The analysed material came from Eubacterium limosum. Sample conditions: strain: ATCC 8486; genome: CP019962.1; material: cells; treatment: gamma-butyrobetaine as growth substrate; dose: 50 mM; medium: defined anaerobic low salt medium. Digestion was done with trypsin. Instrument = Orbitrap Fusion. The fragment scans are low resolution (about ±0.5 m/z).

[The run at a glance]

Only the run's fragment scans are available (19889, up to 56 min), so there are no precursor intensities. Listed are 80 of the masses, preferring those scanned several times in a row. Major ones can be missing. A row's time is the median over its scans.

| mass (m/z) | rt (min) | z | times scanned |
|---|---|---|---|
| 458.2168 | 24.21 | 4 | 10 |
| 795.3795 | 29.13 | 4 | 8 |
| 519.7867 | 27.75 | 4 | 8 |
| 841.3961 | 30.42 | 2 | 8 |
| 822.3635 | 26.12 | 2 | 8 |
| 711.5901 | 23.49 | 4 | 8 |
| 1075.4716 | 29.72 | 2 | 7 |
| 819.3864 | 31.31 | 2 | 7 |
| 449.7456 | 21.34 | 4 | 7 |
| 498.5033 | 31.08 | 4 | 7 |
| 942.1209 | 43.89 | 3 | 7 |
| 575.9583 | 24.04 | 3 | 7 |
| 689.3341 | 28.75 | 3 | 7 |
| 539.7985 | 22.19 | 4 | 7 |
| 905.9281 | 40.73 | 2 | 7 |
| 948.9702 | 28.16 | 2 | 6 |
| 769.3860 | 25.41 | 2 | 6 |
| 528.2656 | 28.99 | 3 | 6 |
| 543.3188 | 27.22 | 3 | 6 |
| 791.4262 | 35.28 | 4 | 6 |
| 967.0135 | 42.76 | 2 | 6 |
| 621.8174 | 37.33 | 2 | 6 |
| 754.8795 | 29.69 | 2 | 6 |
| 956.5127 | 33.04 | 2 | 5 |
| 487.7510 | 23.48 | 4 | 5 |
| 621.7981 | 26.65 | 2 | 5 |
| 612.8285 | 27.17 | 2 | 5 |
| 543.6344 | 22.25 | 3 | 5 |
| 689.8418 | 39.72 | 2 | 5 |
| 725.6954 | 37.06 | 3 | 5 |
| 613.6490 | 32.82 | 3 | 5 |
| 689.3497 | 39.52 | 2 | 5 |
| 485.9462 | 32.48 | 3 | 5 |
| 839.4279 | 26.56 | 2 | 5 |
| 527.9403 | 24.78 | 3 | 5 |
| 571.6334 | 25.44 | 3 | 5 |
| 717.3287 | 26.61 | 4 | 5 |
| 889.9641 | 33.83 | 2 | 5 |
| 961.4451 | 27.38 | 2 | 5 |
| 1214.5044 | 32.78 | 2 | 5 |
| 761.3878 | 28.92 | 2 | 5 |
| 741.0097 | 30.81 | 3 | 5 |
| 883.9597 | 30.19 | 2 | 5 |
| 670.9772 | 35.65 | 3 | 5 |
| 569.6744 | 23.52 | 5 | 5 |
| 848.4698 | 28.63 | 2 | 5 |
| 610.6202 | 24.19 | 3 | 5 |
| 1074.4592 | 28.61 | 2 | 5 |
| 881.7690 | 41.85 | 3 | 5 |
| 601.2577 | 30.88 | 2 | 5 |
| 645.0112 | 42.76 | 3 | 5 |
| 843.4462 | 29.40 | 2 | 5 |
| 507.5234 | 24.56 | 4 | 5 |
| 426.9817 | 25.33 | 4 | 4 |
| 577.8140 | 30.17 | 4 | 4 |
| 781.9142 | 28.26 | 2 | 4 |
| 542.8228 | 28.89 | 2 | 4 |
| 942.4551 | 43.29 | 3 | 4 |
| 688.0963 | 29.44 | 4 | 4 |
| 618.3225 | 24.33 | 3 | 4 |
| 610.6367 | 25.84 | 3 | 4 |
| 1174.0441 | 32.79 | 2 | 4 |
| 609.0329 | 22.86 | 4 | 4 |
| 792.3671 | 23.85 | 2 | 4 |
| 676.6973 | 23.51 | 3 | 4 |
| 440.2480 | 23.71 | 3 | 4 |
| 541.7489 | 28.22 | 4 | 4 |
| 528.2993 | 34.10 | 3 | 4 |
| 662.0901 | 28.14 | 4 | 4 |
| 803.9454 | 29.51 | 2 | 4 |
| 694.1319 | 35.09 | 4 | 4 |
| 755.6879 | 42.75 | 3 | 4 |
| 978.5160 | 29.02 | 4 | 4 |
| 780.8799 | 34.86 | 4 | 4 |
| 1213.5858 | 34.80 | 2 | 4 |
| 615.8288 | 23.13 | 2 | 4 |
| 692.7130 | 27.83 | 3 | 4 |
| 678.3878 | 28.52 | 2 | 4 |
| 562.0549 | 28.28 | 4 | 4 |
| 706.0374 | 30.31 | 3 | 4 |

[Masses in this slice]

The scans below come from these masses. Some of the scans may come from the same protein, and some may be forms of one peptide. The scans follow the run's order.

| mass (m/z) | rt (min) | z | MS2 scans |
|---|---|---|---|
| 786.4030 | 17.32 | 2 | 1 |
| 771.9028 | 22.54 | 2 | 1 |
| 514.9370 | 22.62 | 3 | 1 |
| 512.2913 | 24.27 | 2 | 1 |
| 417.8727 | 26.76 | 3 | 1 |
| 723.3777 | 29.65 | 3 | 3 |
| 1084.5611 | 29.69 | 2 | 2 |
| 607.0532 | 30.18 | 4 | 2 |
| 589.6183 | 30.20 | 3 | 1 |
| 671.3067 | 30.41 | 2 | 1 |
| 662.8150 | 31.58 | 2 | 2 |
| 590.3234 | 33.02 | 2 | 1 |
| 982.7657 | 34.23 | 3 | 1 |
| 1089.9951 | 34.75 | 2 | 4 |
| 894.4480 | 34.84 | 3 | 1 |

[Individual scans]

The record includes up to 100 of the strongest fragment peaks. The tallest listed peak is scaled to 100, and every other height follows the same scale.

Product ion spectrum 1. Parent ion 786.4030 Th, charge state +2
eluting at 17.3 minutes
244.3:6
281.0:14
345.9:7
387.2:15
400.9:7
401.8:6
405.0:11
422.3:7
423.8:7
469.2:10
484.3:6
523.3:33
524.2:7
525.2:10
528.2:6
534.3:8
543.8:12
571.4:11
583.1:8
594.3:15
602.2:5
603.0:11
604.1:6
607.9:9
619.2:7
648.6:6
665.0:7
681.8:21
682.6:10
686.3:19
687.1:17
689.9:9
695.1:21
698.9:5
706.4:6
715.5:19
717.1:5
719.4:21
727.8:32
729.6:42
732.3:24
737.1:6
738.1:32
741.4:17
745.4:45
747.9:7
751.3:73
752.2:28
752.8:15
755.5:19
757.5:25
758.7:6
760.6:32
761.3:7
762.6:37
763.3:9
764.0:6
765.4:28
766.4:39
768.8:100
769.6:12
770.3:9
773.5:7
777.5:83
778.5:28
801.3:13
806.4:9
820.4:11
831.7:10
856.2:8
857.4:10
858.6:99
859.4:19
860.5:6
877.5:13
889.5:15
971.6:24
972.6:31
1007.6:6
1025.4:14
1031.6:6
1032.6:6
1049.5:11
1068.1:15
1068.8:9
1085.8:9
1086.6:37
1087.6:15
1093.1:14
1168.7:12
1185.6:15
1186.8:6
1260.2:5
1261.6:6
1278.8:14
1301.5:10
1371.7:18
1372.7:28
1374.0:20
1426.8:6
Fragment assignments: 422.3 y3 +QFK, 523.3 y4 +T, 594.3 y5 +A, 858.6 y7 +YT, 971.6 y8 +I, 1086.6 y9 +D, 543.8 y9++, 1185.6 y10 +V, 1371.7 y12 +GE, 737.1 y13++ +T, 387.2 b4, 877.5 b8, 1049.5 b10 +TA, 1278.8 b12 +TQ, 1168.7 y10-NH3, 1031.6 b10-H2O, 1261.6 b12-NH3, 686.3 y12++ or a7, 777.5 parent-H2O++, 524.2 y4 M+1, 1087.6 y9 M+1
Interpretation: VTGEVDIYTATQFK (99%)
Source protein: Anti-sigma factor antagonist (B2M23_11780, A0AAC9QUH5)

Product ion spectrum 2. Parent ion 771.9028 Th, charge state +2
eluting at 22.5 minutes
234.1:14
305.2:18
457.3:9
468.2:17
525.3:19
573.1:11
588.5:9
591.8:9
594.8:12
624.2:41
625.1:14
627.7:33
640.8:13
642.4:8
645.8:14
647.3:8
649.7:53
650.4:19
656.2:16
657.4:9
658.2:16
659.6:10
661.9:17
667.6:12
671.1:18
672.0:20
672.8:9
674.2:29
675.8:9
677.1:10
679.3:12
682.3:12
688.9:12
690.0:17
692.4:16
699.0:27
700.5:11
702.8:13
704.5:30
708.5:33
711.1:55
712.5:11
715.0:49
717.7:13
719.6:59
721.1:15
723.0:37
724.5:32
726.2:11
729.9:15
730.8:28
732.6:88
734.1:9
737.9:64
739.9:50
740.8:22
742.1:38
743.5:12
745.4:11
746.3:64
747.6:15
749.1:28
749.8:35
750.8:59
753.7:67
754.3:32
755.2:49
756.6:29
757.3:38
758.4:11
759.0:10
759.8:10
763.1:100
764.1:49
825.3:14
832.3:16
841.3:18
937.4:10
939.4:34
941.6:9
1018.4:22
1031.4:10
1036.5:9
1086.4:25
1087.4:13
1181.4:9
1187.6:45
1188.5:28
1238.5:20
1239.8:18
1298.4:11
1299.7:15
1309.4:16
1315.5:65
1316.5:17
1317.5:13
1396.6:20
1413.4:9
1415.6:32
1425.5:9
Fragment assignments: 234.1 y2 +SK, 305.2 y3 +A, 468.2 y4 +Y, 525.3 y5 +G, 624.2 y6 +V, 711.1 y7 +S, 825.3 y8 +N, 939.4 y9 +N, 1086.4 y10 +F, 1187.6 y11 +T, 1315.5 y12 +Q, 658.2 y12++, 457.3 b4, 832.3 b7 +FNN, 1018.4 b9 +SV, 1238.5 b11 +GY, 1309.4 b12 +A, 1396.6 b13 +S, 763.1 parent-H2O++, 625.1 y6 M+1, 1087.4 y10 M+1, 1188.5 y11 M+1, 1316.5 y12 M+1
Interpretation: KVQTFNNSVGYASK (99%)
Source protein: Type I-B CRISPR-associated protein Cas5 (B2M23_03895, A0AAC9QS55)

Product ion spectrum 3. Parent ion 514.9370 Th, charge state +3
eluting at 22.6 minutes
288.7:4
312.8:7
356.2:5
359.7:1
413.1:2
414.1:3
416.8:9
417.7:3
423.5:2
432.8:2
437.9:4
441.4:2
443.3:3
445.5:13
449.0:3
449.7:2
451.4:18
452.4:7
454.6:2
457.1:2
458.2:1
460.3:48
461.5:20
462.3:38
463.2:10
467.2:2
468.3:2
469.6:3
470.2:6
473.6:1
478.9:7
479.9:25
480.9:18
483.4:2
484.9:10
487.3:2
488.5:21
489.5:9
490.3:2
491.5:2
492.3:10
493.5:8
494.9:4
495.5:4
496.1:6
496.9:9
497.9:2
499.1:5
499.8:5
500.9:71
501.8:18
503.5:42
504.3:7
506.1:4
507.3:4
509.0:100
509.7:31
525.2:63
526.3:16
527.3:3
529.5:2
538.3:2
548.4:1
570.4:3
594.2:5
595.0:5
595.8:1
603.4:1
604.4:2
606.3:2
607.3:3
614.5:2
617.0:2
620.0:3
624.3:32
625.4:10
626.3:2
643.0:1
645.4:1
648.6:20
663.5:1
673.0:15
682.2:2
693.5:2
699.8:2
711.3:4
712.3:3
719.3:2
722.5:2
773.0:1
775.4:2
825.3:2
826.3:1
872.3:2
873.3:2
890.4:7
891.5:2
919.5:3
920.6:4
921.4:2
Same neutral mass as scan 2, in a different charge state and at about the same time. Recurring here: scan 2's b4, y4, y5, y6, y7 and y8.
Fragment assignments: 468.3 y4, 525.2 y5 +G, 624.3 y6 +V, 711.3 y7 +S, 825.3 y8 +N, 457.1 b4, 604.4 b5 +F, 416.8 b7++ +NN, 919.5 b8 +S, 460.3 b8++, 509.7 b9++ +V, 507.3 y5-H2O, 451.4 b8-H2O++, 500.9 b9-H2O++, 509.0 parent-H2O+++, 526.3 y5 M+1, 625.4 y6 M+1, 826.3 y8 M+1
Interpretation: KVQTFNNSVGYASK (99%)
Source protein: Type I-B CRISPR-associated protein Cas5 (B2M23_03895, A0AAC9QS55)

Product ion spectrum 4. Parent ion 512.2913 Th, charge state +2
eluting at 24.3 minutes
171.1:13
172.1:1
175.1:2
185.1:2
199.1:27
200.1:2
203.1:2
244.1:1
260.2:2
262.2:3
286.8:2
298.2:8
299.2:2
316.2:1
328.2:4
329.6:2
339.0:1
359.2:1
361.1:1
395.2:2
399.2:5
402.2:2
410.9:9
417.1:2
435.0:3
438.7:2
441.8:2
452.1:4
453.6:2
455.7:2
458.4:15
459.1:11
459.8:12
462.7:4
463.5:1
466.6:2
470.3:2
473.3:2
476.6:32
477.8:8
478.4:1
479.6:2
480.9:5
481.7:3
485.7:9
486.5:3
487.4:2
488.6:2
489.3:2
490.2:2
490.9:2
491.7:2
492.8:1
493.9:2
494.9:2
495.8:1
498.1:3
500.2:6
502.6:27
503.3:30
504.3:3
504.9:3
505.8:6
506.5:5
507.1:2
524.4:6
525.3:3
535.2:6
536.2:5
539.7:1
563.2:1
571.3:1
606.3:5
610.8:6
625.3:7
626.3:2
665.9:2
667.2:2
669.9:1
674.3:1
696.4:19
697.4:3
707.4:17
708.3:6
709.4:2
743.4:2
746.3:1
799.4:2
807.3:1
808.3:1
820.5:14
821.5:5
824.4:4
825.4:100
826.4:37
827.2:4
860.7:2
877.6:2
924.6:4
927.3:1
Fragment assignments: 524.4 y4, 625.3 y5 +T, 696.4 y6 +A, 825.4 y7 +E, 199.1 b2 +VV, 328.2 b3 +E, 399.2 b4 +A, 500.2 b5 +T, 171.1 a2, 503.3 parent-H2O++, 626.3 y5 M+1, 697.4 y6 M+1, 826.4 y7 M+1
Interpretation: VVEATYTIK (99%)
Source protein: Chitobiase/beta-hexosaminidase C-terminal domain-containing protein (B2M23_13975, A0AAC9QVM3)

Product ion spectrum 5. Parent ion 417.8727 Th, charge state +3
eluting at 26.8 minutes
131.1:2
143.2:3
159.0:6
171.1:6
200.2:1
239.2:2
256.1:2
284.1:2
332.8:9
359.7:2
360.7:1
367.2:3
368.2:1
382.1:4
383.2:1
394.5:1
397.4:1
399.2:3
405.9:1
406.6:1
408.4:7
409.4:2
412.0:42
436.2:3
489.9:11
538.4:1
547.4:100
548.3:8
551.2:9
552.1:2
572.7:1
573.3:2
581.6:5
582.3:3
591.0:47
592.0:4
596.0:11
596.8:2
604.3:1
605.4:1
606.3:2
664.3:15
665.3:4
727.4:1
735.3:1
Fragment assignments: 367.2 y3 +YGK, 359.7 y6++ +HVD, 489.9 y8++ +FL, 547.4 y9++ +D, 591.0 y10++ +S, 159.0 b2 +AS, 131.1 a2, 412.0 parent-H2O+++, 368.2 y3 M+1
Interpretation: ASDFLHVDYGK (99%)
Source protein: SAM-dependent methyltransferase (B2M23_09430, A0AAC9QUE7)

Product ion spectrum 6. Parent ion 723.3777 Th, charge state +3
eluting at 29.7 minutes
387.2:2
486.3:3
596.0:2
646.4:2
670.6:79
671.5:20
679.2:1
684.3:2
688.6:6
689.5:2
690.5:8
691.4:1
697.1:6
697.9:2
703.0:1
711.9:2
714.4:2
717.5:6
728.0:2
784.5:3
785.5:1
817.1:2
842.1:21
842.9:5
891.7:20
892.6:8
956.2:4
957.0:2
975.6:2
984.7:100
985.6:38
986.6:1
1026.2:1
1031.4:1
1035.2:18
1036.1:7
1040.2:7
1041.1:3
Fragment assignments: 728.0 y12++, 784.5 y13++ +I, 891.7 y15++ +VD, 956.2 y16++ +E, 984.7 y17++ +G, 1035.2 y18++ +T, 690.5 y18+++, 387.2 b4, 714.4 b7 +VDI, 842.1 y14++ or b15++, 717.5 parent-H2O+++
Interpretation: VTGEVDIYTATQFKEPIEK (99%)
Source protein: Anti-sigma factor antagonist (B2M23_11780, A0AAC9QUH5)

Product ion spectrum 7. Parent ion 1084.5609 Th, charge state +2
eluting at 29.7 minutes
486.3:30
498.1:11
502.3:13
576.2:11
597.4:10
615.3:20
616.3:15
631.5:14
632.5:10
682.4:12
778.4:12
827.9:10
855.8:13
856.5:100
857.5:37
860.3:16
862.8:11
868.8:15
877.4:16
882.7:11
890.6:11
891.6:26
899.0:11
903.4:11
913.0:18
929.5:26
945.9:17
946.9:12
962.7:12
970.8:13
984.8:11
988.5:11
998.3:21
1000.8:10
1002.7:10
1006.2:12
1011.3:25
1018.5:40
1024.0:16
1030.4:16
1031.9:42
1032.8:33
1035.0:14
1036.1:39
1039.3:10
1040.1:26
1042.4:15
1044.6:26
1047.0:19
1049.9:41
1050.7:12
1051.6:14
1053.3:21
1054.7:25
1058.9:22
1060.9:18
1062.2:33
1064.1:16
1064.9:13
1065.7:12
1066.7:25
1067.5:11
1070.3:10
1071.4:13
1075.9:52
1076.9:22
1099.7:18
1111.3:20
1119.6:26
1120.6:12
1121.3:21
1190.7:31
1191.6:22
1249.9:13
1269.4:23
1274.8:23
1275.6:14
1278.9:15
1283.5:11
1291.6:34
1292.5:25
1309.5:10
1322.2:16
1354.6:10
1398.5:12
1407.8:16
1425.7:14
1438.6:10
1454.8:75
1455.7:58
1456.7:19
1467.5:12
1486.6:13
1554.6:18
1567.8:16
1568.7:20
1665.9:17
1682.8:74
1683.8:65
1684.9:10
Compared with scan 1, the neutral mass is about 596.32 Da heavier. Recurring here: that scan's b8. Moved by the same mass: scan 1's y3 to 1018.5 (y8 here), y4 to 1119.6 (y9 here), y5 to 1190.7 (y10 here), y7 to 1454.8 (y12 here), y8 to 1567.8 (y13 here).
Fragment assignments: 615.3 y5, 890.6 y7 +FK, 1018.5 y8 +Q, 1119.6 y9 +T, 1190.7 y10 +A, 1291.6 y11 +T, 1454.8 y12 +Y, 1567.8 y13 +I, 891.6 y15++ +VD, 1035.0 y18++ +TGE, 877.4 b8, 1425.7 b13, 597.4 y5-H2O, 1407.8 b13-H2O, 486.3 b5 or y4, 1665.9 y14-NH3 or b15-NH3, 1682.8 y14 or b15, 1075.9 parent-H2O++, 1120.6 y9 M+1, 1191.6 y10 M+1, 1292.5 y11 M+1, 1455.7 y12 M+1
Interpretation: VTGEVDIYTATQFKEPIEK (99%)
Source protein: Anti-sigma factor antagonist (B2M23_11780, A0AAC9QUH5)

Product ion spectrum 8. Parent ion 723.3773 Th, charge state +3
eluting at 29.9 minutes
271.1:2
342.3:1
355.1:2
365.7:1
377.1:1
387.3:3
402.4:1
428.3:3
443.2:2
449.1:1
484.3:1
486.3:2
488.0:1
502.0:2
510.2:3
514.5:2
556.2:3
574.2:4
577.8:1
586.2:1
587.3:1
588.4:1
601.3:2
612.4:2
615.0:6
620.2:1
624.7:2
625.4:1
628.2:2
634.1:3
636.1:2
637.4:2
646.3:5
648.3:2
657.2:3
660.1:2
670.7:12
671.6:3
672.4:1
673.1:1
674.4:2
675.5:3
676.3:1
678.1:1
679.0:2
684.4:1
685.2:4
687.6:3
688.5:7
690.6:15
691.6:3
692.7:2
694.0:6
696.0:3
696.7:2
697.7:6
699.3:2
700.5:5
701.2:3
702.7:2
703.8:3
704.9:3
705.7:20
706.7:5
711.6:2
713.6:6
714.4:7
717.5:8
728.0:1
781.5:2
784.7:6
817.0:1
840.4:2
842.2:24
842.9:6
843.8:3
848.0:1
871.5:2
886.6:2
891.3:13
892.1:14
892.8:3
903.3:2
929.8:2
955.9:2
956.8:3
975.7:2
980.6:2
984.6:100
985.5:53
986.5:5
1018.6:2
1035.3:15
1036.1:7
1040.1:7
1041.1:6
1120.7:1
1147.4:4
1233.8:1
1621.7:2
The same precursor as scan 6 and at about the same time. Recurring here: scan 6's b4, b7, y13++, y15++, y16++, y17++, y18++ and y18+++.
Fragment assignments: 1018.6 y8, 646.3 y11++ +TAT, 784.7 y13++ +IY, 891.3 y15++ +VD, 955.9 y16++ +E, 984.6 y17++ +G, 1035.3 y18++ +T, 690.6 y18+++, 387.3 b4, 714.4 b7 +VDI, 713.6 b13++, 842.2 y14++ or b15++, 717.5 parent-H2O+++
Interpretation: VTGEVDIYTATQFKEPIEK (99%)
Source protein: Anti-sigma factor antagonist (B2M23_11780, A0AAC9QUH5)

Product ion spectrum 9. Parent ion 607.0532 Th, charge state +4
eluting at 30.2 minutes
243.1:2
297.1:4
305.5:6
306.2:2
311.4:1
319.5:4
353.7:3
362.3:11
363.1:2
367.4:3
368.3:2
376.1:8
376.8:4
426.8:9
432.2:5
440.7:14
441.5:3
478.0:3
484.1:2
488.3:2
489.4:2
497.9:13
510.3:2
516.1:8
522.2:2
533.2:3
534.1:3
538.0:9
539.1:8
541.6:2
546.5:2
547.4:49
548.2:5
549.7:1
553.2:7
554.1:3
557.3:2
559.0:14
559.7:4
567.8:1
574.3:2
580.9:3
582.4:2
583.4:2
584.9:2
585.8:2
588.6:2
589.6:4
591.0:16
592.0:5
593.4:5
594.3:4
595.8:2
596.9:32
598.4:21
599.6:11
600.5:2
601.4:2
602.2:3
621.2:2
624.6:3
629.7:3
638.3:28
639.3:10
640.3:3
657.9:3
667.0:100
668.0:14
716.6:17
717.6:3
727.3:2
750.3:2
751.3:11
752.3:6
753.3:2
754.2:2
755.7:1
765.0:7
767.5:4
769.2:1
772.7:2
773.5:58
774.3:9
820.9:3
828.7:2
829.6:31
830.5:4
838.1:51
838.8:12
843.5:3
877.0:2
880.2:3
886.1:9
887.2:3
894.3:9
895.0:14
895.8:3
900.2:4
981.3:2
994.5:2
Fragment assignments: 533.2 y4, 538.0 y9++, 667.0 y11++ +EE, 716.6 y12++ +V, 773.5 y13++ +N, 838.1 y14++ +E, 559.0 y14+++, 894.3 y15++ +I, 596.9 y15+++, 638.3 b6, 751.3 b7 +I, 376.1 b7++, 440.7 b8++ +E, 497.9 b9++ +N, 547.4 b10++ +V, 522.2 b5-NH3, 639.3 b6 M+1, 752.3 b7 M+1
Interpretation: NDHTAVIENVEEVELEAETKR (99%)
Source protein: Type I-B CRISPR-associated protein Cas5 (B2M23_03895, A0AAC9QS55)

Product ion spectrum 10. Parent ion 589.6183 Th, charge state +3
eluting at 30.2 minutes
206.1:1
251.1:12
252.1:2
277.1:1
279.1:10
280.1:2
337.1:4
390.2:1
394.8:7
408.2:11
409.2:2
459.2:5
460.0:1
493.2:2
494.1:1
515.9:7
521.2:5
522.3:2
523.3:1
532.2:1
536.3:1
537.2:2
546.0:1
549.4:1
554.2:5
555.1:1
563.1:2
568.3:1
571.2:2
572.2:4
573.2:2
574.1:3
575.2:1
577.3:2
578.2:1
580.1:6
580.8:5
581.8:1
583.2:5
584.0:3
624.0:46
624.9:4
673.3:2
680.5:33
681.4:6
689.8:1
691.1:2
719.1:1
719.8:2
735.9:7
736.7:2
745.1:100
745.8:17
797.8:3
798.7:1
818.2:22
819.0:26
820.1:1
Fragment assignments: 337.1 y6++, 394.8 y7++ +N[Deamidated], 459.2 y8++ +E, 515.9 y9++ +L, 624.0 y11++ +SE, 680.5 y12++ +I, 745.1 y13++ +E, 818.2 y14++ +F, 279.1 b2 +MF, 408.2 b3 +E, 521.2 b4 +I, 251.1 a2, 409.2 b3 M+1, 522.3 b4 M+1
Interpretation: MFEISELEN[Deamidated]GREGVR (98%)
Source protein: Anti-sigma factor antagonist (B2M23_11780, A0AAC9QUH5)

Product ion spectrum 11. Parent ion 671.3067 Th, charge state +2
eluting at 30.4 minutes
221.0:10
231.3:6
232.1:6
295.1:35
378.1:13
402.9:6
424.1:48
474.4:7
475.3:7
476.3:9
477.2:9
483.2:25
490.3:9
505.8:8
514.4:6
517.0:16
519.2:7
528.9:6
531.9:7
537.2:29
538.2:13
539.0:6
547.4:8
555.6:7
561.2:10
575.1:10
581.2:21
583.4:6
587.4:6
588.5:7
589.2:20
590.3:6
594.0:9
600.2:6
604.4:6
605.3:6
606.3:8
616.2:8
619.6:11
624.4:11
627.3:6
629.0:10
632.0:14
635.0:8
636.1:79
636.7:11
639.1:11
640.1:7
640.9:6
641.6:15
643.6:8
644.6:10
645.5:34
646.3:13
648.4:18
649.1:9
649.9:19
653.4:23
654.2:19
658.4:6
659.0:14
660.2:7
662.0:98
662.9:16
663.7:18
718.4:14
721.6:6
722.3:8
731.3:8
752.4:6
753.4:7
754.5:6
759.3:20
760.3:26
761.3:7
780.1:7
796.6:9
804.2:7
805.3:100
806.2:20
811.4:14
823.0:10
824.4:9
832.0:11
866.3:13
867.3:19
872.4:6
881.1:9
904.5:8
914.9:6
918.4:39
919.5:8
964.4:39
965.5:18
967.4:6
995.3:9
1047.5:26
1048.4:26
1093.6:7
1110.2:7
Fragment assignments: 232.1 y2 +GR, 476.3 y4 +EN[Deamidated], 589.2 y5 +L, 718.4 y6 +E, 805.3 y7 +S, 918.4 y8 +I, 1047.5 y9 +E, 295.1 b2 +M[Oxidation]F, 424.1 b3 +E, 537.2 b4 +I, 624.4 b5 +S, 753.4 b6 +E, 866.3 b7 +L, 995.3 b8 +E, 519.2 b4-H2O, 606.3 b5-H2O, 967.4 a8, 662.0 parent-H2O++, 538.2 b4 M+1, 590.3 y5 M+1, 806.2 y7 M+1, 919.5 y8 M+1
Interpretation: M[Oxidation]FEISELEN[Deamidated]GR (98%)
Source protein: Anti-sigma factor antagonist (B2M23_11780, A0AAC9QUH5)

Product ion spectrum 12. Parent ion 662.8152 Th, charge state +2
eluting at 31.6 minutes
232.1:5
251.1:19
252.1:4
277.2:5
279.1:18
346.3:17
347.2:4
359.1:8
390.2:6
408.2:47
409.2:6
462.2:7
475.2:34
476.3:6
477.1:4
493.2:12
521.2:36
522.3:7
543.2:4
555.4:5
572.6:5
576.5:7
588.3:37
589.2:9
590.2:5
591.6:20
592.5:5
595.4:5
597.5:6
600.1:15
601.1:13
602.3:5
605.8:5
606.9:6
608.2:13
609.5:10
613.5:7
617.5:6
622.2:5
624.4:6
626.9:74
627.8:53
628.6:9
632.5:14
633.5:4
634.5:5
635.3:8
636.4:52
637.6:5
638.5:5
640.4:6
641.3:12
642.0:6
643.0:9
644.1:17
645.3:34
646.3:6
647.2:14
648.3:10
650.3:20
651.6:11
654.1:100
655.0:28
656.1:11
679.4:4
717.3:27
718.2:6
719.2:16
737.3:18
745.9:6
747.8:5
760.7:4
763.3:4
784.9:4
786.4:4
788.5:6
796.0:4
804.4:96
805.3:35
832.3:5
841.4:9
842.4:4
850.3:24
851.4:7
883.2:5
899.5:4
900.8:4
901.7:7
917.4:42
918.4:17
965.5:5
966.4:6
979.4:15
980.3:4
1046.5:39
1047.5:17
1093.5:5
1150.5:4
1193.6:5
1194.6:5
Relative to scan 10, this peptide measures about 442.22 Da lighter. The peaks in common include scan 10's b2, b3 and b4.
Fragment assignments: 232.1 y2 +GR, 346.3 y3 +N, 475.2 y4 +E, 588.3 y5 +L, 717.3 y6 +E, 804.4 y7 +S, 917.4 y8 +I, 1046.5 y9 +E, 1193.6 y10 +F, 279.1 b2 +MF, 408.2 b3 +E, 521.2 b4 +I, 608.2 b5 +S, 737.3 b6 +E, 850.3 b7 +L, 979.4 b8 +E, 1093.5 b9 +N, 1150.5 b10 +G, 786.4 y7-H2O, 899.5 y8-H2O, 390.2 b3-H2O, 719.2 b6-H2O, 832.3 b7-H2O, 251.1 a2, 493.2 a4, 654.1 parent-H2O++, 409.2 b3 M+1, 476.3 y4 M+1, 522.3 b4 M+1, 589.2 y5 M+1, 718.2 y6 M+1, 805.3 y7 M+1, 851.4 b7 M+1, 918.4 y8 M+1, 980.3 b8 M+1, 1047.5 y9 M+1
Interpretation: MFEISELENGR (99%)
Source protein: Anti-sigma factor antagonist (B2M23_11780, A0AAC9QUH5)

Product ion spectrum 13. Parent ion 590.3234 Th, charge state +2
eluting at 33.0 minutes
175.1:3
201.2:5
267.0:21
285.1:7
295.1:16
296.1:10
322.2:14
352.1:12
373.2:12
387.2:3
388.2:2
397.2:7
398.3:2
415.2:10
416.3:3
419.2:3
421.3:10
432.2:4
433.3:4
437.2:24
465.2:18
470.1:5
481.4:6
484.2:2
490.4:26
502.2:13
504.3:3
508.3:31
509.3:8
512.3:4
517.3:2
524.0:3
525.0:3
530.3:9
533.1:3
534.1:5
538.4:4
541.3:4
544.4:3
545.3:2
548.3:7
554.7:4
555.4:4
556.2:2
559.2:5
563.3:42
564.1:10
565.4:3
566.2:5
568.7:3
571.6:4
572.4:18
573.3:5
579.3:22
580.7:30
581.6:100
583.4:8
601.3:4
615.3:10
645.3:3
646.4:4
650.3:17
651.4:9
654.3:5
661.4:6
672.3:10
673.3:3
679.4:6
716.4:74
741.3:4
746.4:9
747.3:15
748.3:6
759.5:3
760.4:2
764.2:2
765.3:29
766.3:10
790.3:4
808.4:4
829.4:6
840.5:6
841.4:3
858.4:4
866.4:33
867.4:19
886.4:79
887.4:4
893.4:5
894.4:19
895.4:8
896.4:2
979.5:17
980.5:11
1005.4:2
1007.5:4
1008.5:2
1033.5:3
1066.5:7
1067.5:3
Fragment assignments: 175.1 y1 +R, 322.2 y2 +F, 421.3 y3 +V, 508.3 y4 +S, 579.3 y5 +A, 650.3 y6 +A, 765.3 y7 +D, 866.4 y8 +T, 979.5 y9 +L, 490.4 y9++, 1066.5 y10 +S, 201.2 b2 +IS, 415.2 b4 +LT, 530.3 b5 +D, 601.3 b6 +A, 672.3 b7 +A, 759.5 b8 +S, 858.4 b9 +V, 747.3 y7-H2O, 397.2 b4-H2O, 512.3 b5-H2O, 583.4 b6-H2O, 654.3 b7-H2O, 741.3 b8-H2O, 840.5 b9-H2O, 387.2 a4, 581.6 parent-H2O++, 398.3 b4-H2O M+1, 416.3 b4 M+1, 509.3 y4 M+1, 651.4 y6 M+1, 673.3 b7 M+1, 766.3 y7 M+1, 841.4 b9-H2O M+1, 867.4 y8 M+1, 980.5 y9 M+1, 1067.5 y10 M+1
Interpretation: ISLTDAASVFR (99%)
Source protein: Type I-B CRISPR-associated protein Cas5 (B2M23_03895, A0AAC9QS55)

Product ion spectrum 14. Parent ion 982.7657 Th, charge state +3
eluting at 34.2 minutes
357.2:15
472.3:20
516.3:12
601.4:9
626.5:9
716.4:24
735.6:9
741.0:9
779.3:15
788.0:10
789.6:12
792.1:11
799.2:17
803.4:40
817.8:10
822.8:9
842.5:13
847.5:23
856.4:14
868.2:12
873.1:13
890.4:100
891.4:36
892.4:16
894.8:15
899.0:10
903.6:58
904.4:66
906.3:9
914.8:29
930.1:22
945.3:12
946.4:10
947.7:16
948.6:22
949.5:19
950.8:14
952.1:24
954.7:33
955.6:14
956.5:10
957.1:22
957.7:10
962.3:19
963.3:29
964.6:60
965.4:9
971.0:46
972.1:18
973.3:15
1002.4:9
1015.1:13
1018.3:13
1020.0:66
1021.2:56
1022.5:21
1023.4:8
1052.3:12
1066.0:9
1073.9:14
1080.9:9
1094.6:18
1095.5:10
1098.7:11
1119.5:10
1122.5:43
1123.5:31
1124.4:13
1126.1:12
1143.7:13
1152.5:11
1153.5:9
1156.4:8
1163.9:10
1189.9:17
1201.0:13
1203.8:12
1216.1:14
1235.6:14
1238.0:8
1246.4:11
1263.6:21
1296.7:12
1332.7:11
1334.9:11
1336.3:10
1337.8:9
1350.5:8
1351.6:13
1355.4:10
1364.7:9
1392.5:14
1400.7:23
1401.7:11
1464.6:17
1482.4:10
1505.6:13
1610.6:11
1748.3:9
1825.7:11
Fragment assignments: 357.2 y3 +PLK, 472.3 y4 +D, 601.4 y5 +E, 716.4 y6 +D, 803.4 y7 +S, 890.4 y8 +S, 1122.5 y10 +TM, 1235.6 y11 +I, 799.2 y14++ +PYT, 842.5 y15++ +S, 914.8 y17++ +GS, 1022.5 y19++ +DT, 1066.0 y20++ +S, 1094.6 y21++ +G, 1216.1 y23++ +QN[Deamidated], 516.3 b4, 1119.5 b10, 1263.6 b12 +GS, 1350.5 b13 +S, 856.4 b16++ +PYT, 1238.0 b23++, 1400.7 b26++ +DPL, 847.5 b16-H2O++, 954.7 b18-H2O++, 1020.0 b19-H2O++, 891.4 y8 M+1, 1123.5 y10 M+1
Interpretation: SLEWQN[Deamidated]GSDTGSSPYTITMSSDEDPLK (95%)
Source protein: Chitobiase/beta-hexosaminidase C-terminal domain-containing protein (B2M23_13975, A0AAC9QVM3)

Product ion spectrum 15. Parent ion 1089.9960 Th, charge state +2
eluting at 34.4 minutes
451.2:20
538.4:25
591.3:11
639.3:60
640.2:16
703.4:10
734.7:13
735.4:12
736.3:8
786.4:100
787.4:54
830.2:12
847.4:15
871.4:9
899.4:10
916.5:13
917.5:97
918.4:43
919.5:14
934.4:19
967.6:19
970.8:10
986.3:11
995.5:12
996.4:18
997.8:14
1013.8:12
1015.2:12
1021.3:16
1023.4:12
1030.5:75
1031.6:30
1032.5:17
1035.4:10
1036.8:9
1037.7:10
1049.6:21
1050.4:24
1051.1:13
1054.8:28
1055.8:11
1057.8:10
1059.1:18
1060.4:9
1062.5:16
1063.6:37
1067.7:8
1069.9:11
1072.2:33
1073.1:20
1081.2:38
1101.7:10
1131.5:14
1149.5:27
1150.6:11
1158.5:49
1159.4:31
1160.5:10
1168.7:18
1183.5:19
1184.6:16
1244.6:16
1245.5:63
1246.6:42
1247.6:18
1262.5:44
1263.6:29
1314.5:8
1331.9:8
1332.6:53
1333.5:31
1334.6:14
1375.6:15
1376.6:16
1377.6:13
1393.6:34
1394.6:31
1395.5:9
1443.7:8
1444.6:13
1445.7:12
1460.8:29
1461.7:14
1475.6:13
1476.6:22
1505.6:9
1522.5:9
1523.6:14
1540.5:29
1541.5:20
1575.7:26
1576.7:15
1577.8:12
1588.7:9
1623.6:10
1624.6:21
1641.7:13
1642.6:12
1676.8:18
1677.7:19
Fragment assignments: 451.2 y3 +YIR, 538.4 y4 +S, 639.3 y5 +T, 786.4 y6 +F, 917.5 y7 +M, 1030.5 y8 +L, 1101.7 y9 +A, 1158.5 y10 +G, 1245.5 y11 +S, 1332.6 y12 +S, 1460.8 y13 +Q, 1575.7 y14 +D, 1676.8 y15 +T, 967.6 y17++ +EQ, 847.4 b7, 934.4 b8 +S, 1021.3 b9 +S, 1149.5 b11 +GA, 1262.5 b12 +L, 1393.6 b13 +M, 1641.7 b15 +FT, 1443.7 y13-NH3, 830.2 b7-NH3, 1060.4 b10-H2O, 1131.5 b11-H2O, 1244.6 b12-H2O, 1375.6 b13-H2O, 1522.5 b14-H2O, 1523.6 b14-NH3, 1623.6 b15-H2O, 1081.2 parent-H2O++, 640.2 y5 M+1, 787.4 y6 M+1, 918.4 y7 M+1, 1031.6 y8 M+1, 1150.6 b11 M+1, 1159.4 y10 M+1, 1246.6 y11 M+1, 1263.6 b12 M+1, 1333.5 y12 M+1, 1394.6 b13 M+1, 1461.7 y13 M+1, 1576.7 y14 M+1, 1642.6 b15 M+1, 1677.7 y15 M+1
Interpretation: NMEQTDQSSGALMFTSYIR (99%)
Source protein: Chitobiase/beta-hexosaminidase C-terminal domain-containing protein (B2M23_13975, A0AAC9QVM3)

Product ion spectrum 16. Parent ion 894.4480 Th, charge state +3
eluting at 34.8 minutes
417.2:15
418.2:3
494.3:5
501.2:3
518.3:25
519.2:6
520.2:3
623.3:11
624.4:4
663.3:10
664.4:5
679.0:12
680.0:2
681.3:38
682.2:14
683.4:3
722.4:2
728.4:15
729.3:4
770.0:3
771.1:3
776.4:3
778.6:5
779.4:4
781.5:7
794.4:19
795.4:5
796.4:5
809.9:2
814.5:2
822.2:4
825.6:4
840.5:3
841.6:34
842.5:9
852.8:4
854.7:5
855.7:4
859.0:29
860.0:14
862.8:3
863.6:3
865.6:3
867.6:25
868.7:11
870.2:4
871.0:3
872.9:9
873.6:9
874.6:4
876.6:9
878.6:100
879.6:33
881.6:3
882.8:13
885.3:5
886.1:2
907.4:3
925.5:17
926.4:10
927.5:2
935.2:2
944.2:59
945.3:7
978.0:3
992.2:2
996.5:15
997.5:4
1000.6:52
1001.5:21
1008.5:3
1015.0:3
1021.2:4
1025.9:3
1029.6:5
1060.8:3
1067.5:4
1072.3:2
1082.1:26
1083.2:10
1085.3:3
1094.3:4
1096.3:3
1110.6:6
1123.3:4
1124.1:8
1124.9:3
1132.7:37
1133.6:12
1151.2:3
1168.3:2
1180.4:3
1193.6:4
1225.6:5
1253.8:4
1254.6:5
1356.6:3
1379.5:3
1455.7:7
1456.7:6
Fragment assignments: 417.2 y3 +NQR, 518.3 y4 +T, 681.3 y5 +Y, 794.4 y6 +I, 925.5 y7 +M, 996.5 y8 +A, 1225.6 y10 +TQ, 865.6 y14++, 1029.6 y17++ +PAC[Carbamidomethyl], 494.3 b5, 623.3 b6 +E, 1193.6 b11, 1356.6 b12 +Y, 679.0 b12++, 1455.7 b13 +V, 728.4 b13++, 878.6 b16++ +TQA, 944.2 b17++ +M, 1000.6 b18++ +I, 1082.1 b19++ +Y, 1132.7 b20++ +T, 501.2 y4-NH3, 776.4 y6-H2O, 907.4 y7-H2O, 663.3 y5-H2O or y11++, 418.2 y3 M+1, 519.2 y4 M+1, 624.4 b6 M+1, 682.2 y5 M+1, 795.4 y6 M+1, 926.4 y7 M+1, 997.5 y8 M+1, 1456.7 b13 M+1
Interpretation: LPVALEPAC[Carbamidomethyl]NQYVTQAMIYTNQR selected as M+1 (99%)
Source protein: Type I-B CRISPR-associated protein Cas5 (B2M23_03895, A0AAC9QS55)

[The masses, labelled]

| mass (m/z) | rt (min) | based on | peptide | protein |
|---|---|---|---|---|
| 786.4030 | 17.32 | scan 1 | VTGEVDIYTATQFK | Anti-sigma factor antagonist (A0AAC9QUH5) |
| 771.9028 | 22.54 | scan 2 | KVQTFNNSVGYASK | Type I-B CRISPR-associated protein Cas5 (A0AAC9QS55) |
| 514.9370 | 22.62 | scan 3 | KVQTFNNSVGYASK | Type I-B CRISPR-associated protein Cas5 (A0AAC9QS55) |
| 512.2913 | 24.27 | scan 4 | VVEATYTIK | Chitobiase/beta-hexosaminidase C-terminal domain-containing protein (A0AAC9QVM3) |
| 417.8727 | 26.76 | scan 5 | ASDFLHVDYGK | SAM-dependent methyltransferase (A0AAC9QUE7) |
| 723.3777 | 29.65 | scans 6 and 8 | VTGEVDIYTATQFKEPIEK | Anti-sigma factor antagonist (A0AAC9QUH5) |
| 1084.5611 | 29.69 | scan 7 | VTGEVDIYTATQFKEPIEK | Anti-sigma factor antagonist (A0AAC9QUH5) |
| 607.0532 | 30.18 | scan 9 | NDHTAVIENVEEVELEAETKR | Type I-B CRISPR-associated protein Cas5 (A0AAC9QS55) |
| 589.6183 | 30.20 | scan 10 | MFEISELEN[Deamidated]GREGVR | Anti-sigma factor antagonist (A0AAC9QUH5) |
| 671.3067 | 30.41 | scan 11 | M[Oxidation]FEISELEN[Deamidated]GR | Anti-sigma factor antagonist (A0AAC9QUH5) |
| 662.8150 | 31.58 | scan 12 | MFEISELENGR | Anti-sigma factor antagonist (A0AAC9QUH5) |
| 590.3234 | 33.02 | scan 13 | ISLTDAASVFR | Type I-B CRISPR-associated protein Cas5 (A0AAC9QS55) |
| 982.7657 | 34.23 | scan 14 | SLEWQN[Deamidated]GSDTGSSPYTITMSSDEDPLK | Chitobiase/beta-hexosaminidase C-terminal domain-containing protein (A0AAC9QVM3) |
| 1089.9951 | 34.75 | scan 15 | NMEQTDQSSGALMFTSYIR | Chitobiase/beta-hexosaminidase C-terminal domain-containing protein (A0AAC9QVM3) |
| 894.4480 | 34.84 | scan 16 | LPVALEPAC[Carbamidomethyl]NQYVTQAMIYTNQR selected as M+1 | Type I-B CRISPR-associated protein Cas5 (A0AAC9QS55) |

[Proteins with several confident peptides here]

- Scans 1, 6, 7, 8, 10, 11 and 12: 4 peptides of Anti-sigma factor antagonist (B2M23_11780, A0AAC9QUH5). These scans cover residues 1-34 of its 103 residues.
- Scans 2, 3, 9, 13 and 16: 4 peptides of Type I-B CRISPR-associated protein Cas5 (B2M23_03895, A0AAC9QS55). These scans cover residues 84-97, 147-167 and 204-237 of its 246 residues.
- Scans 4, 14 and 15: 3 peptides of Chitobiase/beta-hexosaminidase C-terminal domain-containing protein (B2M23_13975, A0AAC9QVM3). These scans cover residues 97-124 and 141-167 of its 210 residues.